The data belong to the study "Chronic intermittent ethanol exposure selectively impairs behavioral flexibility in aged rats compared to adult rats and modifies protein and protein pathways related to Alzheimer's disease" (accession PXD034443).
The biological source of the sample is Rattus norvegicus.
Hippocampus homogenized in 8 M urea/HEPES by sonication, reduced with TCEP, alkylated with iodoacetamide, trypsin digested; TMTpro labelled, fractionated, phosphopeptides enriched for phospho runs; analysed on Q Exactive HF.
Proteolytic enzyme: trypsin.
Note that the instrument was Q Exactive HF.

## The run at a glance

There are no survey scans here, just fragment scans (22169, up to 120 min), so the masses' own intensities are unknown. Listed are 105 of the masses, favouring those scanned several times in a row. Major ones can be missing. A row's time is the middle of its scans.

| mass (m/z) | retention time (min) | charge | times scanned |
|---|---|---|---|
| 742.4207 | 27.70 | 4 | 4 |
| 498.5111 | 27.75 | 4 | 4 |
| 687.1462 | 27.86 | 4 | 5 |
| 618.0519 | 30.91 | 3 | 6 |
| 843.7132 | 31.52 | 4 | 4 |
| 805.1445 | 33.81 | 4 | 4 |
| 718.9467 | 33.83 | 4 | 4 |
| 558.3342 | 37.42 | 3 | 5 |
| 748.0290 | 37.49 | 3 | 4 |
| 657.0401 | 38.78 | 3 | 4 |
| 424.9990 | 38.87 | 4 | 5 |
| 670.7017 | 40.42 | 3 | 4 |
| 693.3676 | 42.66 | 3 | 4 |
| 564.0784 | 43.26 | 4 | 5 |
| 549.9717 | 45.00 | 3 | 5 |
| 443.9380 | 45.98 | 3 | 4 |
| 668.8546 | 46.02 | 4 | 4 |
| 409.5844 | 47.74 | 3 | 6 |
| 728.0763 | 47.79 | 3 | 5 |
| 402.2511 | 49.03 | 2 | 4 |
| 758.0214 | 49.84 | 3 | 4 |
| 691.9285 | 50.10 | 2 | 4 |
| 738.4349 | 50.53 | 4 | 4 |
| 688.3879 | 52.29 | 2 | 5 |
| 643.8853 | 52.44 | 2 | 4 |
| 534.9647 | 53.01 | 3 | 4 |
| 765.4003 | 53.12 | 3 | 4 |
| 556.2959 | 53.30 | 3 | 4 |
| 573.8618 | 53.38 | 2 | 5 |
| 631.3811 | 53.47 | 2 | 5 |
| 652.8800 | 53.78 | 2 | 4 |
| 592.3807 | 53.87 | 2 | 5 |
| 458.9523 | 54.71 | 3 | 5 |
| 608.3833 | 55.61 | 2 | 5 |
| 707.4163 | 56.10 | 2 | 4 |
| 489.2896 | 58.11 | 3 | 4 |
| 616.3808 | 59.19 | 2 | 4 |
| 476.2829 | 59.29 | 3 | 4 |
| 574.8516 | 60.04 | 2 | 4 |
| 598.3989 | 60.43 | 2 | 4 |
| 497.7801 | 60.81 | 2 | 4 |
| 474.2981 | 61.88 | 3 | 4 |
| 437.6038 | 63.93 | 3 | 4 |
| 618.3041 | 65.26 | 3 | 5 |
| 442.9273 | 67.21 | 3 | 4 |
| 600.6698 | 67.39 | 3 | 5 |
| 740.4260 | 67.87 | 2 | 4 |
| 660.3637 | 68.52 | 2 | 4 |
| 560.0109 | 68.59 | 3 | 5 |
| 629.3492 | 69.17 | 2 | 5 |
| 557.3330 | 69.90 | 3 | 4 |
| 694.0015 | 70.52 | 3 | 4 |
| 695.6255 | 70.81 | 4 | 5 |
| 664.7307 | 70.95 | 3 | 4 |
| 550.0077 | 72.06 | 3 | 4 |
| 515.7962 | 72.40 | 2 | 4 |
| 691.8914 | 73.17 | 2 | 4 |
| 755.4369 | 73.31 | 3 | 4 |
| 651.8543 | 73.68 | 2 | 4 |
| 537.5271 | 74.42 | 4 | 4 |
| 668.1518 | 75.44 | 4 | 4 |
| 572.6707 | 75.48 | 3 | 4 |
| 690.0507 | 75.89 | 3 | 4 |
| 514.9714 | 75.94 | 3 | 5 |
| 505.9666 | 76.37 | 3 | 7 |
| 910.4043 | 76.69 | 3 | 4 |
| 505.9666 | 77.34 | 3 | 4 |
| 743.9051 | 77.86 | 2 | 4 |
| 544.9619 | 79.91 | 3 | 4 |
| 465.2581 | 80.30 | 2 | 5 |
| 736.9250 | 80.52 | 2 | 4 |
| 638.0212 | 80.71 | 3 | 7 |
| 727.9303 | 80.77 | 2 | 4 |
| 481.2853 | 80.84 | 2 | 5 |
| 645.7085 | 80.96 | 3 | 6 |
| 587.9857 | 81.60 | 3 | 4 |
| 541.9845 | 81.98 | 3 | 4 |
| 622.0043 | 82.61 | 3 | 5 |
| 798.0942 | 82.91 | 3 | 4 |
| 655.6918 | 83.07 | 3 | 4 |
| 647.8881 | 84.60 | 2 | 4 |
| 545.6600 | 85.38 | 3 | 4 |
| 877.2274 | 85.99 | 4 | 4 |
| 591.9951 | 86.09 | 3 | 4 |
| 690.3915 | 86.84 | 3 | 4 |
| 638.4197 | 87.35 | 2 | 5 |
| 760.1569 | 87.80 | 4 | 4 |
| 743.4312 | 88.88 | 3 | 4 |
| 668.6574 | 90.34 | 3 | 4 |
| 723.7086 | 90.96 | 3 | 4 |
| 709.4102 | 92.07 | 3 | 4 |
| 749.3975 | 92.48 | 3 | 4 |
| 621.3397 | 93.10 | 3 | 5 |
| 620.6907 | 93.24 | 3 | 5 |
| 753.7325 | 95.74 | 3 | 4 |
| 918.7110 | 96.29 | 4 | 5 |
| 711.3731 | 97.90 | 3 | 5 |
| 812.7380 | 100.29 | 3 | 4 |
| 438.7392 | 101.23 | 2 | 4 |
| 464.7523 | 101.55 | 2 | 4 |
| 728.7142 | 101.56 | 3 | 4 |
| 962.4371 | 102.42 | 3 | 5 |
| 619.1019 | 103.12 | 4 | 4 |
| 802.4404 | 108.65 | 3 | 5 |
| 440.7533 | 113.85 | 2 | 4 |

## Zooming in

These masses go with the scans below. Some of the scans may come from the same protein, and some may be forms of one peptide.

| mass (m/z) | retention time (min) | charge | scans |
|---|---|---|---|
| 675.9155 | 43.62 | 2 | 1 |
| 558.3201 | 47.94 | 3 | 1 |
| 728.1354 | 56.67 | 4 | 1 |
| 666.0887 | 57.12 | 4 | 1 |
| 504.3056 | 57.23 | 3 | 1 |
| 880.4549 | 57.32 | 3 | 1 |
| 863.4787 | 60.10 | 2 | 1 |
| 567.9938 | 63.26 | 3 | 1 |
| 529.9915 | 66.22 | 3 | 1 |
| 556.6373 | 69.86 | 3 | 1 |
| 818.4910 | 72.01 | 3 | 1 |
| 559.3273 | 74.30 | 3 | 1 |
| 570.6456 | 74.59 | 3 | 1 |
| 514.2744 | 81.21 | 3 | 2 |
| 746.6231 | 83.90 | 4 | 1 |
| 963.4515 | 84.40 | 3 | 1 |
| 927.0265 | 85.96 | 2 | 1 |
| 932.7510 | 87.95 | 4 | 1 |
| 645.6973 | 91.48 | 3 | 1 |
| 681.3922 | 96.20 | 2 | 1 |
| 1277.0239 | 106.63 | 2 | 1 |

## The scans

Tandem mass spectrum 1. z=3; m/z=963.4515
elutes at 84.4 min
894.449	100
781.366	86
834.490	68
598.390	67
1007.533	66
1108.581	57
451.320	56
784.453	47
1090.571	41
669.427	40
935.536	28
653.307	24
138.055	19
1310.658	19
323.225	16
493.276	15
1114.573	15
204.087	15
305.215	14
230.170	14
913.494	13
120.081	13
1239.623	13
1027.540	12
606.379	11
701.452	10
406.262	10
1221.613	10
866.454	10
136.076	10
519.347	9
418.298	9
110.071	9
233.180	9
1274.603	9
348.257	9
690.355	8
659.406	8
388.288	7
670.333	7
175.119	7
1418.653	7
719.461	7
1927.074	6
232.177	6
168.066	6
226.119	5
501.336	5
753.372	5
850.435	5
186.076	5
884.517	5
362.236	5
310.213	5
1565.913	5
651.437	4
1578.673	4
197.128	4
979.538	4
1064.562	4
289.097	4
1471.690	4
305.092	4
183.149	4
Assignment: (tmtpro)-GMC(cam)QLITMAC(cam)GSC(cam)SNEN(deam)AFK(tmtpro) [0.99]
Source protein: 4-aminobutyrate aminotransferase, mitochondrial (Abat, P50554)
What each peak is: 120.08 [imm F], 289.10 [internal C(cam)Q], 305.09 [internal C(cam)GS], 305.22 [tag ion], 362.24 [b1], 451.32 [y1], 493.28 [b2], 598.39 [y2], 653.31 [b3], 669.43 [y3], 753.37 [a4], 781.37 [b4], 784.45 [y4], 866.45 [a5], 894.45 [b5], 913.49 [y5], 979.54 [a6], 1007.53 [b6], 1027.54 [y6], 1090.57 [b7-18], 1108.58 [b7], 1114.57 [y7], 1221.61 [b8-18], 1239.62 [b8], 1274.60 [y8], 1310.66 [b9], 1418.65 [y10], 1578.67 [y11]

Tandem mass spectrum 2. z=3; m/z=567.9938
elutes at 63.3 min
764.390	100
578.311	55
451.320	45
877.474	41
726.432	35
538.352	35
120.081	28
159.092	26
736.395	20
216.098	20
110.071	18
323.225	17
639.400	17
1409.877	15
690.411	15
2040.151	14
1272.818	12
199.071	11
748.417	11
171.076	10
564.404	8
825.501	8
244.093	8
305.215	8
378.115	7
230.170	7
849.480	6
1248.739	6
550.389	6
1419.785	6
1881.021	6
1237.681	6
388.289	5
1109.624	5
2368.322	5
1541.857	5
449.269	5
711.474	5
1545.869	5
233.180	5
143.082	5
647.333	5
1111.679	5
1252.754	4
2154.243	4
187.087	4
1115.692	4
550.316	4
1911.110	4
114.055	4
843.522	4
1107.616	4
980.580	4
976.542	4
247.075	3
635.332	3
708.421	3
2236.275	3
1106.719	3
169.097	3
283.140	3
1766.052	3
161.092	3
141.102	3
Assignment: (tmtpro)-GSEWLVSTSK(tmtpro) [0.99]
Source protein: Nondiscriminating glutamyl-tRNA synthetase EARS2, mitochondrial (Ears2, M0RAI4)
What each peak is: 159.09 [imm W], 305.22 [tag ion], 449.27 [b2], 451.32 [y1], 538.35 [y2], 550.32 [a3], 578.31 [b3], 639.40 [y3], 708.42 [y4-18], 726.43 [y4], 736.40 [a4], 764.39 [b4], 825.50 [y5], 849.48 [a5], 877.47 [b5], 976.54 [b6]

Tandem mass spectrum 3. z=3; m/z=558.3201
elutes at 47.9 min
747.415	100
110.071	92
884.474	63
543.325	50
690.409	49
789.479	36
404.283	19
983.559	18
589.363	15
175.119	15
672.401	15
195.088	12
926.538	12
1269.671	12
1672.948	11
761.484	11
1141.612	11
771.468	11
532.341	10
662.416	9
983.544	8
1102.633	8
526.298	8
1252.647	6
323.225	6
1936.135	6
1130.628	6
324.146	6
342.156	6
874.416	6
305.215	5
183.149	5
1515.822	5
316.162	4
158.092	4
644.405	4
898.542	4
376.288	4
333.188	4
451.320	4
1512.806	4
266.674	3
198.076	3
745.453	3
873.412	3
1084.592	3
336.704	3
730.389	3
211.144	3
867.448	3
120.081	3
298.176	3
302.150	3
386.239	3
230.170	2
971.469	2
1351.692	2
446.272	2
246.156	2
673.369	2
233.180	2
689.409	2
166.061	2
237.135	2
Assignment: (tmtpro)-VQGTVHGFPISAR [0.99]
Source protein: RAN binding protein 10 (Ranbp10, D3Z7Z5)
What each peak is: 110.07 [imm H], 120.08 [imm F], 158.09 [y1-17], 175.12 [y1], 183.15 [internal PI-28], 195.09 [internal HG], 211.14 [internal PI], 237.14 [internal VH], 246.16 [y2], 298.18 [internal PIS], 302.15 [internal GFP], 305.22 [tag ion], 316.16 [y3-17], 333.19 [y3], 342.16 [internal HGF], 376.29 [a1], 404.28 [b1], 446.27 [y4], 526.30 [y5-17], 532.34 [b2], 543.33 [y5], 589.36 [b3], 662.42 [a4], 672.40 [b4-18], 673.37 [y6-17], 690.41 [b4], 730.39 [y7-17], 747.42 [y7], 761.48 [a5], 771.47 [b5-18], 789.48 [b5], 867.45 [y8-17], 884.47 [y8], 898.54 [a6], 926.54 [b6], 983.54 [y9], 983.56 [b7], 1084.59 [y10], 1102.63 [a8], 1130.63 [b8], 1141.61 [y11], 1252.65 [y12-17], 1269.67 [y12], 1672.95 [parent]

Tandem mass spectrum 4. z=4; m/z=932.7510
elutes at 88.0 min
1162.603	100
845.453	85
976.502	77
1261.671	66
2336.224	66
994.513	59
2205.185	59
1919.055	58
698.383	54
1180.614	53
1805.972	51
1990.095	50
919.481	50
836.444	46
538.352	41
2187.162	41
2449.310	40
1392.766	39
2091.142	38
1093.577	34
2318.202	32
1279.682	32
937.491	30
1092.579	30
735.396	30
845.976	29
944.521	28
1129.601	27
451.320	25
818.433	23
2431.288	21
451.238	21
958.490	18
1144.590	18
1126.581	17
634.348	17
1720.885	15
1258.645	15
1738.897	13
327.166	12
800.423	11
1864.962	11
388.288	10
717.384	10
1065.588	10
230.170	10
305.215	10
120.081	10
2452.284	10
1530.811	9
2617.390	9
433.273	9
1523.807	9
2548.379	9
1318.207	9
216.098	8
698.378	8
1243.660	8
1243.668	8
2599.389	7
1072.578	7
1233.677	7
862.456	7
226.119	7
Assignment: (tmtpro)-QNSTTTGVSVIMNTALDK(tmtpro)EGQVFC(cam)SK(tmtpro) [0.99]
Source protein: Serine/threonine-protein kinase DCLK2 (Dclk2, Q5MPA9)
What each peak is: 120.08 [imm F], 216.10 [internal NT], 305.22 [tag ion], 433.27 [b1], 451.32 [y1], 538.35 [y2], 634.35 [b3], 698.38 [y3], 717.38 [b4-18], 735.40 [b4], 818.43 [b5-18], 836.44 [b5], 845.45 [y4], 845.98 [y9(2+)], 919.48 [b6-18], 937.49 [b6], 944.52 [y5], 976.50 [b7-18], 994.51 [b7], 1065.59 [a8], 1072.58 [y6], 1093.58 [b8], 1129.60 [y7], 1162.60 [b9-18], 1180.61 [b9], 1258.65 [y8], 1261.67 [b10-18], 1279.68 [b10], 1318.21 [y18(2+)], 1392.77 [b11], 1523.81 [b12], 1720.89 [b14-18], 1738.90 [b14], 1805.97 [y10], 1919.06 [y11], 1990.10 [y12], 2091.14 [y13], 2187.16 [y14-18], 2205.19 [y14], 2318.20 [y15-18], 2336.22 [y15], 2431.29 [y16-18], 2449.31 [y16], 2548.38 [y17], 2599.39 [b19], 2617.39 [y18-18]

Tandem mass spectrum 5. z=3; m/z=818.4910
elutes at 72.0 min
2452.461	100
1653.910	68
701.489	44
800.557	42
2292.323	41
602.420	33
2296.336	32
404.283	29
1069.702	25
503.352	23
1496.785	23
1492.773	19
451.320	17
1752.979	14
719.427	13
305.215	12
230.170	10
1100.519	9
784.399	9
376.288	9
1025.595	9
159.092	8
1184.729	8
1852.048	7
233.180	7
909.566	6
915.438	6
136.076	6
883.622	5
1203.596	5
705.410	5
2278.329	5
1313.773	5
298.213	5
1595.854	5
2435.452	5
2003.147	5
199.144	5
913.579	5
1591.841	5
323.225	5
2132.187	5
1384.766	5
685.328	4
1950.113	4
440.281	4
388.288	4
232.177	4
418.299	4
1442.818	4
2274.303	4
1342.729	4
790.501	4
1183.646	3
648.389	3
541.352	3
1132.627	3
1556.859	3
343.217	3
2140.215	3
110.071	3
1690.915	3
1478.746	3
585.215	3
Assignment: (tmtpro)-VVVVVPNEEDWK(tmtpro)K(tmtpro) [0.99]
Source protein: Heterogeneous nuclear ribonucleoprotein U-like protein 2 (Hnrnpul2, A6HZV0)
What each peak is: 159.09 [imm W], 199.14 [internal VV], 298.21 [internal VVV], 305.22 [tag ion], 376.29 [a1], 404.28 [b1], 451.32 [y1], 503.35 [b2], 585.22 [internal PNEED], 602.42 [b3], 648.39 [y5-18(2+)], 701.49 [b4], 800.56 [b5], 883.62 [y2], 1025.60 [y12(2+)], 1069.70 [y3], 1184.73 [y4], 1313.77 [y5], 1384.77 [b10], 1442.82 [y6], 1556.86 [y7], 1653.91 [y8], 1752.98 [y9], 1852.05 [y10], 2003.15 [b12]

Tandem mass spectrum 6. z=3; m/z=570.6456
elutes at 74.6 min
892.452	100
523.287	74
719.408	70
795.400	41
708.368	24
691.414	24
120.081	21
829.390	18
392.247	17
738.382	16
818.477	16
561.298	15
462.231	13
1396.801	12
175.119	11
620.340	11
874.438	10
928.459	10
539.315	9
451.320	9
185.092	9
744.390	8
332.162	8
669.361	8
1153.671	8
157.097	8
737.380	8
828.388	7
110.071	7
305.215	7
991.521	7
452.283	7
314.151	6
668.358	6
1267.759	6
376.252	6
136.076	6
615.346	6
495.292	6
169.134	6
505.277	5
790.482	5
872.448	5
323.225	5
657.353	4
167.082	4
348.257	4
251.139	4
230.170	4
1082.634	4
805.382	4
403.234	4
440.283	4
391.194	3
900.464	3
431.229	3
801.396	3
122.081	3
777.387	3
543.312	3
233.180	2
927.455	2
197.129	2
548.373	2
Assignment: (tmtpro)-SMPVVPSFVASER [0.99]
Source protein: E3 ubiquitin-protein ligase TTC3 (Ttc3, D3ZSP7)
What each peak is: 120.08 [imm F], 157.10 [internal PS-28], 167.08 [internal PS-18], 169.13 [internal PV-28], 175.12 [y1], 185.09 [internal PS], 197.13 [internal PV], 305.22 [tag ion], 314.15 [internal PSF-18], 332.16 [internal PSF], 391.19 [y3], 392.25 [b1], 431.23 [internal VPSF], 462.23 [y4], 495.29 [a2], 505.28 [b2-18], 523.29 [b2], 561.30 [y5], 620.34 [b3], 691.41 [a4], 708.37 [y6], 719.41 [b4], 777.39 [y7-18], 790.48 [a5], 795.40 [y7], 818.48 [b5], 874.44 [y8-18], 892.45 [y8], 991.52 [y9]

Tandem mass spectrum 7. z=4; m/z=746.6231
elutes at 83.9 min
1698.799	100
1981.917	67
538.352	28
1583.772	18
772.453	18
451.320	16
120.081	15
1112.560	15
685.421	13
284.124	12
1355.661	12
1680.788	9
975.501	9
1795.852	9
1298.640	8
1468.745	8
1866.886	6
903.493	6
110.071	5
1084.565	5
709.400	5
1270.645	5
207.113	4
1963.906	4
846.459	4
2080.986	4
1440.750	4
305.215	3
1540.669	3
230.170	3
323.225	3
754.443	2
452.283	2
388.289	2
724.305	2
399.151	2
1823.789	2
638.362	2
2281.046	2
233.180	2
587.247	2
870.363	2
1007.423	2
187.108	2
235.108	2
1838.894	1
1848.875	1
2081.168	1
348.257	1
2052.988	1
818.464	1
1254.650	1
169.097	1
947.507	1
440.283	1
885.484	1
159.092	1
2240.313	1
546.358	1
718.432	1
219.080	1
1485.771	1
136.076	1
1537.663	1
Assignment: (tmtpro)-FWAHEHWGLDDPADVMSFSK(tmtpro) [0.99]
Source protein: 4-aminobutyrate aminotransferase, mitochondrial (Abat, P50554)
What each peak is: 110.07 [imm H], 120.08 [imm F], 159.09 [imm W], 169.10 [internal PA], 207.11 [internal SF-28], 219.08 [internal MS], 235.11 [internal SF], 284.12 [internal DPA], 305.22 [tag ion], 399.15 [internal DDPA], 451.32 [y1], 452.28 [b1], 538.35 [y2], 638.36 [b2], 685.42 [y3], 709.40 [b3], 754.44 [y4-18], 772.45 [y4], 818.46 [a4], 846.46 [b4], 885.48 [y5-18], 903.49 [y5], 947.51 [a5], 975.50 [b5], 1084.57 [a6], 1112.56 [b6], 1270.65 [a7], 1298.64 [b7], 1355.66 [b8], 1440.75 [a9], 1468.75 [b9], 1583.77 [b10], 1680.79 [b11-18], 1698.80 [b11], 1795.85 [b12], 1838.89 [a13], 1848.88 [b13-18], 1866.89 [b13], 1963.91 [b14-18], 1981.92 [b14], 2052.99 [a15], 2080.99 [b15], 2281.05 [b17-18]

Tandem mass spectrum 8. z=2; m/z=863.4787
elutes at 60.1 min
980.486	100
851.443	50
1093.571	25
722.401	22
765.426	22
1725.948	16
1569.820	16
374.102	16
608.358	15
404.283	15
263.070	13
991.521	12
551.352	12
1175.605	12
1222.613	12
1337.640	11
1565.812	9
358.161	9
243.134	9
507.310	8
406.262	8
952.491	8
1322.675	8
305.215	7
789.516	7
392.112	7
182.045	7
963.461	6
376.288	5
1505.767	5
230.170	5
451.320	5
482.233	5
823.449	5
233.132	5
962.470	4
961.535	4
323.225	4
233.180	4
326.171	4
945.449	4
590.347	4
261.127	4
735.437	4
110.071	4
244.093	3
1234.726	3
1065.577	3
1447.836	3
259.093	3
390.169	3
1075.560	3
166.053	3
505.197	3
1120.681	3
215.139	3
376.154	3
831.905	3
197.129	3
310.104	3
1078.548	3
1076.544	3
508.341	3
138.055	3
Assignment: (tmtpro)-VFPSPEPC(cam)GK(tmtpro) [0.99]
Source protein: Nondiscriminating glutamyl-tRNA synthetase EARS2, mitochondrial (Ears2, M0RAI4)
What each peak is: 305.22 [tag ion], 376.29 [a1], 404.28 [b1], 451.32 [y1], 508.34 [y2], 551.35 [b2], 735.44 [b4], 765.43 [y4], 961.54 [b6], 991.52 [y6], 1078.55 [y7], 1175.61 [y8], 1322.68 [y9], 1725.95 [parent]

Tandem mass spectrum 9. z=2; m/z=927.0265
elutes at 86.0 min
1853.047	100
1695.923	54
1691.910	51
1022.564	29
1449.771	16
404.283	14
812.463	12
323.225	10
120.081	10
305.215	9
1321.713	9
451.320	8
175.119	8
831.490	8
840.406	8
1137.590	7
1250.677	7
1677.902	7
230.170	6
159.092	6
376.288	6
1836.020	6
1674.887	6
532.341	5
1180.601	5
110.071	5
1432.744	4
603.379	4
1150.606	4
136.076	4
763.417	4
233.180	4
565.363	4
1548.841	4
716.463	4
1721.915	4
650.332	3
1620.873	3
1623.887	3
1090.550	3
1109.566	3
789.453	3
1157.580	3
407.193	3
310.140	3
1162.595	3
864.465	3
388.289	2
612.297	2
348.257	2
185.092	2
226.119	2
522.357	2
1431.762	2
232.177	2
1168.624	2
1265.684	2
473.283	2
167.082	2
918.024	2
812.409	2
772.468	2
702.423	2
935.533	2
Assignment: (tmtpro)-VQALDSYSVANLIR [0.99]
Source protein: NADPH-dependent diflavin oxidoreductase 1 (Ndor1, D4ABT4)
What each peak is: 136.08 [imm Y], 175.12 [y1], 305.22 [tag ion], 376.29 [a1], 404.28 [b1], 532.34 [b2], 603.38 [b3], 716.46 [b4], 772.47 [y7], 831.49 [b5], 918.02 [parent-18(2+)], 935.53 [y8], 1022.56 [y9], 1137.59 [y10], 1150.61 [b8-18], 1168.62 [b8], 1250.68 [y11], 1321.71 [y12], 1431.76 [y13-18], 1432.74 [y13-17], 1449.77 [y13], 1853.05 [parent]

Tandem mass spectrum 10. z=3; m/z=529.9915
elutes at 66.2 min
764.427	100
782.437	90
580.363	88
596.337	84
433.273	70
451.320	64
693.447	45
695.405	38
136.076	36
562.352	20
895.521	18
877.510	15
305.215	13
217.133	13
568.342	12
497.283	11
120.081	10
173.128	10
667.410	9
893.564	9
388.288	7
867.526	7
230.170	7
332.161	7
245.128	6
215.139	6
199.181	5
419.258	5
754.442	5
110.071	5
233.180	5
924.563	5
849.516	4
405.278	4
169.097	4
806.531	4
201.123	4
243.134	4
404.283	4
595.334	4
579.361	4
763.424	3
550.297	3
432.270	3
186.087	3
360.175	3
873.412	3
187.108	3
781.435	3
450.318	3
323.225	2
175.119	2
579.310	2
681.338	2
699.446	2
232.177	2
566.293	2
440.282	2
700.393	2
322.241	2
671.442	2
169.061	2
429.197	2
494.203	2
Assignment: (tmtpro)-QYVSIIEK(tmtpro) [0.99]
Source protein: Lanosterol 14-alpha demethylase (Cyp51a1, Q64654)
What each peak is: 136.08 [imm Y], 169.10 [internal VS-18], 173.13 [internal SI-28], 187.11 [internal VS], 201.12 [internal SI], 215.14 [internal IE-28], 243.13 [internal IE], 305.22 [tag ion], 405.28 [a1], 433.27 [b1], 451.32 [y1], 562.35 [y2-18], 568.34 [a2], 579.31 [b2-17], 580.36 [y2], 596.34 [b2], 667.41 [a3], 693.45 [y3], 695.41 [b3], 754.44 [a4], 764.43 [b4-18], 782.44 [b4], 806.53 [y4], 867.53 [a5], 877.51 [b5-18], 893.56 [y5], 895.52 [b5]

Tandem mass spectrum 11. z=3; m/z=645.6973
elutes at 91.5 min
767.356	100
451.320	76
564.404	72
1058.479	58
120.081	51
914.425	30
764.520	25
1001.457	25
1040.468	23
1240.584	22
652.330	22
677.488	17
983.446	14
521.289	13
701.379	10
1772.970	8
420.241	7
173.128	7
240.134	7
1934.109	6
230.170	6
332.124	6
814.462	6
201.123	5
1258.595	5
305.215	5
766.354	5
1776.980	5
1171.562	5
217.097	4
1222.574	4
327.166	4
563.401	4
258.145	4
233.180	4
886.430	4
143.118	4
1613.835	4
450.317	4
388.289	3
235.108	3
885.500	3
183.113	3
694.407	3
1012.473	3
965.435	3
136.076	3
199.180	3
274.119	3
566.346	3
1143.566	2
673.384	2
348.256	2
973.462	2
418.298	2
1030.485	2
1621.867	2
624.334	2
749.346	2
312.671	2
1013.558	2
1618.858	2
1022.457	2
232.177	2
Assignment: (tmtpro)-DTMDFSGLSLIK(tmtpro) [0.99]
Source protein: Huntingtin-interacting protein 1-related protein (Hip1r, Q99PW9)
What each peak is: 120.08 [imm F], 173.13 [internal LS-28], 183.11 [internal LS-18], 201.12 [internal LS], 217.10 [internal FS-18], 235.11 [internal FS], 240.13 [internal SGL-18], 258.15 [internal SGL], 305.22 [tag ion], 420.24 [b1], 451.32 [y1], 521.29 [b2], 564.40 [y2], 624.33 [a3], 652.33 [b3], 677.49 [y3], 749.35 [b4-18], 764.52 [y4], 767.36 [b4], 886.43 [a5], 914.43 [b5], 973.46 [a6], 983.45 [b6-18], 1001.46 [b6], 1030.49 [a7], 1040.47 [b7-18], 1058.48 [b7], 1143.57 [a8], 1171.56 [b8], 1240.58 [b9-18], 1258.60 [b9]

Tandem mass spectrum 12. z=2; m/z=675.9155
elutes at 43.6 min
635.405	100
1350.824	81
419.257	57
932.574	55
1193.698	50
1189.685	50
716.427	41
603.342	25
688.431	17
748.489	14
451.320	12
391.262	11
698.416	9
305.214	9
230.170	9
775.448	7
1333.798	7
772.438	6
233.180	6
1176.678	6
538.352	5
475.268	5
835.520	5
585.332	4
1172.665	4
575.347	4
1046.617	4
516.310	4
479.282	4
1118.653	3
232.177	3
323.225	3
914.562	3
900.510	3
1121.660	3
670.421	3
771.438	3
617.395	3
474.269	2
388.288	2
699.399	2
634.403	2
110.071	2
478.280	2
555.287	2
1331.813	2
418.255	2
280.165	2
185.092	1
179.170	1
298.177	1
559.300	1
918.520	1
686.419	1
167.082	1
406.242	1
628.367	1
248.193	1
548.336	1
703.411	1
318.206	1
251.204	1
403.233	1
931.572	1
Assignment: (tmtpro)-NPSLPSK(tmtpro) [0.99]
Source protein: Epidermal growth factor receptor substrate 15-like 1 (Eps15l1, A0A8I6A726)
What each peak is: 167.08 [internal PS-18], 185.09 [internal PS], 280.17 [internal PSL-18], 298.18 [internal PSL], 305.21 [tag ion], 391.26 [a1], 419.26 [b1], 451.32 [y1], 516.31 [b2], 538.35 [y2], 575.35 [a3], 585.33 [b3-18], 603.34 [b3], 617.40 [y3-18], 635.41 [y3], 688.43 [a4], 698.42 [b4-18], 699.40 [b4-17], 716.43 [b4], 748.49 [y4], 835.52 [y5], 900.51 [b6], 914.56 [y6-18], 932.57 [y6], 1350.82 [parent]

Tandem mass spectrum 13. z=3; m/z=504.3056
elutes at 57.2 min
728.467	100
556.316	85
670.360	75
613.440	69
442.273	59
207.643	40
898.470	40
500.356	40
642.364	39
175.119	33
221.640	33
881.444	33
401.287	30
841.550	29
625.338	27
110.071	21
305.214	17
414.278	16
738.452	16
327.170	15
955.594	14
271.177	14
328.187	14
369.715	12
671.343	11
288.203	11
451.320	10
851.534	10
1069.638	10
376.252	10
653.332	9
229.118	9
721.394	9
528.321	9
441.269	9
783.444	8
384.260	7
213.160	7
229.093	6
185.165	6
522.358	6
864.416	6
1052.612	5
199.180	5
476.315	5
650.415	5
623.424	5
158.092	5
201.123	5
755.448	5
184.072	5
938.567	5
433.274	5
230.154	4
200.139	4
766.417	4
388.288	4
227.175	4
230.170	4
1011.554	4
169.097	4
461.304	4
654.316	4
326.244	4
Assignment: (tmtpro)-HNNLDLVIIR [0.99]
Source protein: Isocitrate dehydrogenase [NAD] subunit beta, mitochondrial (Idh3B, Q68FX0)
What each peak is: 110.07 [imm H], 158.09 [y1-17], 175.12 [y1], 185.17 [internal LV-28], 199.18 [internal II-28], 201.12 [internal LD-28], 213.16 [internal LV], 221.64 [b1(2+)], 227.18 [internal II], 229.09 [internal NN], 229.12 [internal LD], 271.18 [y2-17], 288.20 [y2], 305.21 [tag ion], 326.24 [internal LVI], 327.17 [b3-17(2+)], 328.19 [internal DLV], 384.26 [y3-17], 401.29 [y3], 414.28 [a1], 441.27 [internal LDLV], 442.27 [b1], 500.36 [y4], 528.32 [a2], 556.32 [b2], 613.44 [y5], 642.36 [a3], 653.33 [b3-17], 670.36 [b3], 728.47 [y6], 755.45 [a4], 766.42 [b4-17], 783.44 [b4], 841.55 [y7], 881.44 [b5-17], 898.47 [b5], 938.57 [y8-17], 955.59 [y8], 1011.55 [b6], 1052.61 [y9-17], 1069.64 [y9]

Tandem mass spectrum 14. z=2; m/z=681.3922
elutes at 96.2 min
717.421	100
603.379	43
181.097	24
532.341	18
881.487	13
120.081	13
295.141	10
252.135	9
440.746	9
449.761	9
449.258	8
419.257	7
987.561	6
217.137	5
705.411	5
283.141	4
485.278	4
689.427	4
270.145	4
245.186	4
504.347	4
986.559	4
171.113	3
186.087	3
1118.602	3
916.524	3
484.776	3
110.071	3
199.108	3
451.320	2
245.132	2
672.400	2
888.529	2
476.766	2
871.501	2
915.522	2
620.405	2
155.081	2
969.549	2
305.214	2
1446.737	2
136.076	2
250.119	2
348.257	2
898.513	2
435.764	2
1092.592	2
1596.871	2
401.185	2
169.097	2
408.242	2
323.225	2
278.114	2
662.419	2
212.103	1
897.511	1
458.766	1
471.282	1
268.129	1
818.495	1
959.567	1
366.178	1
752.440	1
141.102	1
Assignment: (tmtpro)-NIANPTAMLL [0.99]
Source protein: Isocitrate dehydrogenase [NAD] subunit beta, mitochondrial (Idh3B, Q68FX0)
What each peak is: 171.11 [internal PT-28], 181.10 [internal PT-18], 186.09 [internal AN], 199.11 [internal PT], 212.10 [internal NP], 217.14 [internal ML-28], 245.13 [internal ML], 245.19 [y2], 252.14 [internal PTA-18], 270.15 [internal PTA], 283.14 [internal ANP], 305.21 [tag ion], 401.19 [internal PTAM], 419.26 [b1], 504.35 [a2], 532.34 [b2], 603.38 [b3], 689.43 [a4], 717.42 [b4], 897.51 [b6-18], 915.52 [b6], 986.56 [b7]

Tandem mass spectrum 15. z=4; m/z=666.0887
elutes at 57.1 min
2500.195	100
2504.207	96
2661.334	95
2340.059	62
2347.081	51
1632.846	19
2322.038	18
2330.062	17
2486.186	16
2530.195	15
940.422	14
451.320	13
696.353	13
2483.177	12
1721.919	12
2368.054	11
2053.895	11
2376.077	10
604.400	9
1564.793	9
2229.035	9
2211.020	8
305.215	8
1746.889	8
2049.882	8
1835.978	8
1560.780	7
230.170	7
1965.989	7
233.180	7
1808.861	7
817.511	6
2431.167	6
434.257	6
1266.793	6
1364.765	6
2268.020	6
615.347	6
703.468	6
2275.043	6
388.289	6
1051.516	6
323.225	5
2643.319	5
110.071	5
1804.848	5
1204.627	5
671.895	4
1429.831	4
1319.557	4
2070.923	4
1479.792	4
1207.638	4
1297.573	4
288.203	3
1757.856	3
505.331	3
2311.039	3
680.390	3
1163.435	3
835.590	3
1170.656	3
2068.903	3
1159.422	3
Assignment: (tmtpro)-EFDEDLEDK(tmtpro)TENDK(tmtpro), carrying a sodium ion in place of a proton (+21.982 Da) at an undetermined site [0.40] or something unlisted [0.60]
Source protein: Neuronal-specific septin-3 (Septin3, Q9WU34), if the peptide is right
What each peak is: 305.22 [tag ion], 434.26 [b1], 451.32 [y1], 680.39 [y3], 696.35 [b3], 940.42 [b5], 1297.57 [b8], 1364.77 [y6], 1479.79 [y7], 1721.92 [y9], 1965.99 [y11], 2211.02 [b13], 2661.33 [parent]

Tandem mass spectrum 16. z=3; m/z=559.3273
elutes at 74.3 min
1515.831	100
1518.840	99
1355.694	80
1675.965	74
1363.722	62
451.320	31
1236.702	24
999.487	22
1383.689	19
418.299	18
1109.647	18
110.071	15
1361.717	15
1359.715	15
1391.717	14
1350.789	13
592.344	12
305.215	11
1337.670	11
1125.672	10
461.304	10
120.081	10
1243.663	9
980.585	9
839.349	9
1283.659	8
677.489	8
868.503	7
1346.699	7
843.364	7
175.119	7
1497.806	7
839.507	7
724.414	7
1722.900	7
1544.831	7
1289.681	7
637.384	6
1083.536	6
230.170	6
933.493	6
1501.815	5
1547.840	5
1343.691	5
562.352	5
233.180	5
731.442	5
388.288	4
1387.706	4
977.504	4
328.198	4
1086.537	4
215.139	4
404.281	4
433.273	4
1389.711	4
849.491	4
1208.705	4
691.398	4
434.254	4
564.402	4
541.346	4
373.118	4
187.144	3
Assignment: (tmtpro)-QGLQMDILK(tmtpro), carrying a sodium ion in place of a proton (+21.982 Da) at an undetermined site [0.40] or something unlisted [0.60]
Source protein: Vesicular inhibitory amino acid transporter (Slc32a1, O35458), if the peptide is right
What each peak is: 305.22 [tag ion], 433.27 [b1], 451.32 [y1], 564.40 [y2], 677.49 [y3], 731.44 [b4], 999.49 [b6], 1675.97 [parent]

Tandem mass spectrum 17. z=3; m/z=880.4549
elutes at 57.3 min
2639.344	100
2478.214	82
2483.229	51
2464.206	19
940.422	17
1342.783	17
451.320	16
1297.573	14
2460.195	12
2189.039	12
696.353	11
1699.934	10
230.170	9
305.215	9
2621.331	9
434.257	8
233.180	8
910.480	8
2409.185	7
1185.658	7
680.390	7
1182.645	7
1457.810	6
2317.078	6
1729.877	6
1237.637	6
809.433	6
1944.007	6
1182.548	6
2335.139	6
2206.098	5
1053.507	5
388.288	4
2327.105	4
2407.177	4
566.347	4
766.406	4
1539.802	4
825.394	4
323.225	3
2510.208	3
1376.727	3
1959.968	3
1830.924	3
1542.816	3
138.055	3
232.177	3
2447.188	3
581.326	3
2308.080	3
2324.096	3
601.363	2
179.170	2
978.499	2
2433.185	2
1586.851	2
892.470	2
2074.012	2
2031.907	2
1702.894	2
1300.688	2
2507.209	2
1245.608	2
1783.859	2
Assignment: (tmtpro)-EFDEDLEDK(tmtpro)TENDK(tmtpro) [0.99]
Source protein: Neuronal-specific septin-3 (Septin3, Q9WU34)
What each peak is: 305.22 [tag ion], 434.26 [b1], 451.32 [y1], 566.35 [y2], 581.33 [b2], 680.39 [y3], 696.35 [b3], 809.43 [y4], 825.39 [b4], 892.47 [y5-18], 910.48 [y5], 940.42 [b5], 1053.51 [b6], 1182.55 [b7], 1297.57 [b8], 1342.78 [y6], 1457.81 [y7], 1586.85 [y8], 1699.93 [y9], 1729.88 [b9], 1830.92 [b10], 1944.01 [y11], 1959.97 [b11], 2074.01 [b12], 2189.04 [b13], 2206.10 [y13], 2639.34 [parent]

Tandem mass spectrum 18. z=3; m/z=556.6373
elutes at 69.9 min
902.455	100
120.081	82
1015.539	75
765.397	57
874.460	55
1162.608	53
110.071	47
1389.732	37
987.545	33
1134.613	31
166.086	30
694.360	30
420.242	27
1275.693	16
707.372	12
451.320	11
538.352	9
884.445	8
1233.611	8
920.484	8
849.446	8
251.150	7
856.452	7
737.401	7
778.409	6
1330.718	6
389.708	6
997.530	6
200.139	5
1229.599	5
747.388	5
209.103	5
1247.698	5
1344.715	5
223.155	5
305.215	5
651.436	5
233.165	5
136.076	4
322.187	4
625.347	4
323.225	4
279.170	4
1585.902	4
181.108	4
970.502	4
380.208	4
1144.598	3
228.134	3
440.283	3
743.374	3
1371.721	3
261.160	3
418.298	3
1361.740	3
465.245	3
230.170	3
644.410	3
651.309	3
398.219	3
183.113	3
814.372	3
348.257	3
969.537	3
Assignment: (tmtpro)-DHHAHLFLNIF [0.99]
Source protein: 4-aminobutyrate aminotransferase, mitochondrial (Abat, P50554)
What each peak is: 110.07 [imm H], 120.08 [imm F], 166.09 [y1], 181.11 [internal HA-28], 200.14 [internal LN-28], 209.10 [internal HA], 223.16 [internal HL-28], 228.13 [internal LN], 251.15 [internal HL], 261.16 [y2-18], 279.17 [y2], 305.22 [tag ion], 322.19 [internal AHL], 398.22 [internal HLF], 420.24 [b1], 694.36 [b3], 737.40 [a4], 747.39 [b4-18], 765.40 [b4], 874.46 [a5], 884.45 [b5-18], 902.46 [b5], 987.55 [a6], 997.53 [b6-18], 1015.54 [b6], 1134.61 [a7], 1144.60 [b7-18], 1162.61 [b7], 1247.70 [a8], 1275.69 [b8], 1361.74 [a9], 1371.72 [b9-18], 1389.73 [b9]

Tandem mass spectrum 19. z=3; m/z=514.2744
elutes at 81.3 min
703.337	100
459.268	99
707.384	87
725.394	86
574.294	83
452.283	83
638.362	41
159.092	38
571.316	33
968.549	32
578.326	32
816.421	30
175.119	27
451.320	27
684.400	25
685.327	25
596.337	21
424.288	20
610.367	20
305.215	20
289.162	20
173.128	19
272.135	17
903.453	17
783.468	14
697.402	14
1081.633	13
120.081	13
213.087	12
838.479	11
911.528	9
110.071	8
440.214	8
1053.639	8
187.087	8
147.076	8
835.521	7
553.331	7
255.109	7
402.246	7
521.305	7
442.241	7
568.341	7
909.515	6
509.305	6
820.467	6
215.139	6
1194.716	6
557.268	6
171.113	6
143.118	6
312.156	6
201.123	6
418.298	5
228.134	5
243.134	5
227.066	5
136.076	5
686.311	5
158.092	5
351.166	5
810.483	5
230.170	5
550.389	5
Assignment: (tmtpro)-FWSLEDGLNR [0.99]
Source protein: Tudor-interacting repair regulator protein (Nudt16l1, A0A8I6A320)
What each peak is: 120.08 [imm F], 143.12 [internal GL-28], 158.09 [y1-17], 159.09 [imm W], 171.11 [internal GL], 173.13 [internal SL-28], 175.12 [y1], 201.12 [internal SL], 215.14 [internal LE-28], 228.13 [internal LN], 243.13 [internal LE], 272.14 [y2-17], 289.16 [y2], 305.22 [tag ion], 402.25 [y3], 424.29 [a1], 442.24 [y4-17], 452.28 [b1], 459.27 [y4], 557.27 [y5-17], 574.29 [y5], 610.37 [a2], 638.36 [b2], 685.33 [y6-18], 686.31 [y6-17], 697.40 [a3], 703.34 [y6], 707.38 [b3-18], 725.39 [b3], 810.48 [a4], 816.42 [y7], 820.47 [b4-18], 838.48 [b4], 903.45 [y8]

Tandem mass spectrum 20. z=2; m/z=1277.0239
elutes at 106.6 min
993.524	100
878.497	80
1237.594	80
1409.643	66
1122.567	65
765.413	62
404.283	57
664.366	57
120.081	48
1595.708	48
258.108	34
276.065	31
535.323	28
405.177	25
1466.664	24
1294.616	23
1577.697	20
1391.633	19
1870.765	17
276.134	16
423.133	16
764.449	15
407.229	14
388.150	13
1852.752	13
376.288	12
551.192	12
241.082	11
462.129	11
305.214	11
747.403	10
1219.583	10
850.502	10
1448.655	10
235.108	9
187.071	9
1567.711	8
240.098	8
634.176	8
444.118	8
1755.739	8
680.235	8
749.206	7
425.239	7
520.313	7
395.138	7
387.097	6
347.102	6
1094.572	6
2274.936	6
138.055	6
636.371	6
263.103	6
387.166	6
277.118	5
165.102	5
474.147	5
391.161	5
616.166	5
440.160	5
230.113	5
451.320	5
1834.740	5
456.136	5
Assignment: no confident match

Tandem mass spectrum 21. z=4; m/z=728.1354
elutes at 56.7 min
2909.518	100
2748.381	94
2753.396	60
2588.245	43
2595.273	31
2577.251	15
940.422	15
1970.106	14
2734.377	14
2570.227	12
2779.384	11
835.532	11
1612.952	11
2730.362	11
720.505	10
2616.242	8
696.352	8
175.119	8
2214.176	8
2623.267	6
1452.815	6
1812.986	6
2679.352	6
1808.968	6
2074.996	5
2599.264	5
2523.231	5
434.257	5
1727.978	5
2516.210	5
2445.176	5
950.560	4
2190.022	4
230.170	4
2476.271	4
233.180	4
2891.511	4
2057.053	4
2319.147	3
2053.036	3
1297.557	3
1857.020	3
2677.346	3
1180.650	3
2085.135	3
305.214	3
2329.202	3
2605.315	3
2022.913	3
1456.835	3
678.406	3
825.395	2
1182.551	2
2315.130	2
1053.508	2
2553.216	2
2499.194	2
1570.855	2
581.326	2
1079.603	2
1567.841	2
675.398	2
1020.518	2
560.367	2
Against scan 17, the neutral mass is about 270.17 Da heavier. Shared peaks include scan 17's b1, b2, b3, b4, b5, b6 and b7. Shifted by that mass: scan 17's y3 to 950.56 (y5 here), y4 to 1079.60 (y6 here), y5 to 1180.65 (y7 here), y6 to 1612.95 (y8 here), y7 to 1727.98 (y9 here).
Assignment: (tmtpro)-EFDEDLEDK(tmtpro)TEN(deam)DK(tmtpro)IR [0.99]
Source protein: Neuronal-specific septin-3 (Septin3, Q9WU34)
What each peak is: 175.12 [y1], 305.21 [tag ion], 434.26 [b1], 581.33 [b2], 696.35 [b3], 720.51 [y3], 825.40 [b4], 835.53 [y4], 940.42 [b5], 950.56 [y5], 1053.51 [b6], 1079.60 [y6], 1180.65 [y7], 1182.55 [b7], 1612.95 [y8], 1727.98 [y9], 1857.02 [y10], 1970.11 [y11], 2075.00 [b12], 2085.14 [y12], 2190.02 [b13], 2214.18 [y13], 2329.20 [y14], 2476.27 [y15], 2605.32 [b14-17], 2909.52 [parent]

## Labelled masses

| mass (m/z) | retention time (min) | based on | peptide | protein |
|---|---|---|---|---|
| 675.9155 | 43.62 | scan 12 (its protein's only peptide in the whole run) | (tmtpro)-NPSLPSK(tmtpro) | Eps15l1 (rests on one peptide) |
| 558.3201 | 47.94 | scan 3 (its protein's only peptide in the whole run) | (tmtpro)-VQGTVHGFPISAR | Ranbp10 (rests on one peptide) |
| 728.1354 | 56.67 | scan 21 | (tmtpro)-EFDEDLEDK(tmtpro)TEN(deam)DK(tmtpro)IR | Septin3 |
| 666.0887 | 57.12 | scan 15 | (tmtpro)-EFDEDLEDK(tmtpro)TENDK(tmtpro) plus a sodium ion in place of a proton (+21.982 Da), site not determined (only a guess) | Septin3, if the peptide is right |
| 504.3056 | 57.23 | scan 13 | (tmtpro)-HNNLDLVIIR | Idh3B |
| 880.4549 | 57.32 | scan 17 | (tmtpro)-EFDEDLEDK(tmtpro)TENDK(tmtpro) | Septin3 |
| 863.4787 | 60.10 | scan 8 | (tmtpro)-VFPSPEPC(cam)GK(tmtpro) | Ears2 |
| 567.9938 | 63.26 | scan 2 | (tmtpro)-GSEWLVSTSK(tmtpro) | Ears2 |
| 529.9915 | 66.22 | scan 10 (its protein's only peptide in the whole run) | (tmtpro)-QYVSIIEK(tmtpro) | Cyp51a1 (rests on one peptide) |
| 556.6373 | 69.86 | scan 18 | (tmtpro)-DHHAHLFLNIF | Abat |
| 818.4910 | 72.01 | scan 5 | (tmtpro)-VVVVVPNEEDWK(tmtpro)K(tmtpro) | Hnrnpul2 |
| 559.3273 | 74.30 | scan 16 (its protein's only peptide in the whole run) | (tmtpro)-QGLQMDILK(tmtpro), carrying a sodium ion in place of a proton (+21.982 Da) at an undetermined site (only a guess) | Slc32a1, if the peptide is right (rests on one peptide) |
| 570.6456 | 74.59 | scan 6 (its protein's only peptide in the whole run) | (tmtpro)-SMPVVPSFVASER | Ttc3 (rests on one peptide) |
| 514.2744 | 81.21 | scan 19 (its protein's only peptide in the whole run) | (tmtpro)-FWSLEDGLNR | Nudt16l1 (rests on one peptide) |
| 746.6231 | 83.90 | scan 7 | (tmtpro)-FWAHEHWGLDDPADVMSFSK(tmtpro) | Abat |
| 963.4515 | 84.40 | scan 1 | (tmtpro)-GMC(cam)QLITMAC(cam)GSC(cam)SNEN(deam)AFK(tmtpro) | Abat |
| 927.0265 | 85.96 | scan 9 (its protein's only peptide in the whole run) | (tmtpro)-VQALDSYSVANLIR | Ndor1 (rests on one peptide) |
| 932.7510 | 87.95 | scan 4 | (tmtpro)-QNSTTTGVSVIMNTALDK(tmtpro)EGQVFC(cam)SK(tmtpro) | Dclk2 |
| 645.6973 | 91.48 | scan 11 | (tmtpro)-DTMDFSGLSLIK(tmtpro) | Hip1r |
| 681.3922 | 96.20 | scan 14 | (tmtpro)-NIANPTAMLL | Idh3B |
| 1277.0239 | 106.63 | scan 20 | no label | - |

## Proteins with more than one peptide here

- Scans 1, 7 and 18: 3 peptides of 4-aminobutyrate aminotransferase, mitochondrial (Abat, P50554). These scans cover residues 154-173, 338-357 and 482-492 of its 500 residues.
- Scans 2 and 8: 2 peptides of Nondiscriminating glutamyl-tRNA synthetase EARS2, mitochondrial (Ears2, M0RAI4). These scans cover residues 247-256 and 849-858 of its 1115 residues.
- Scans 13 and 14: 2 peptides of Isocitrate dehydrogenase [NAD] subunit beta, mitochondrial (Idh3B, Q68FX0). These scans cover residues 155-164 and 318-327 of its 385 residues.
- Scans 17 and 21: 2 peptides of Neuronal-specific septin-3 (Septin3, Q9WU34). These scans cover residues 240-255 of its 358 residues. Scan 15 may belong here too.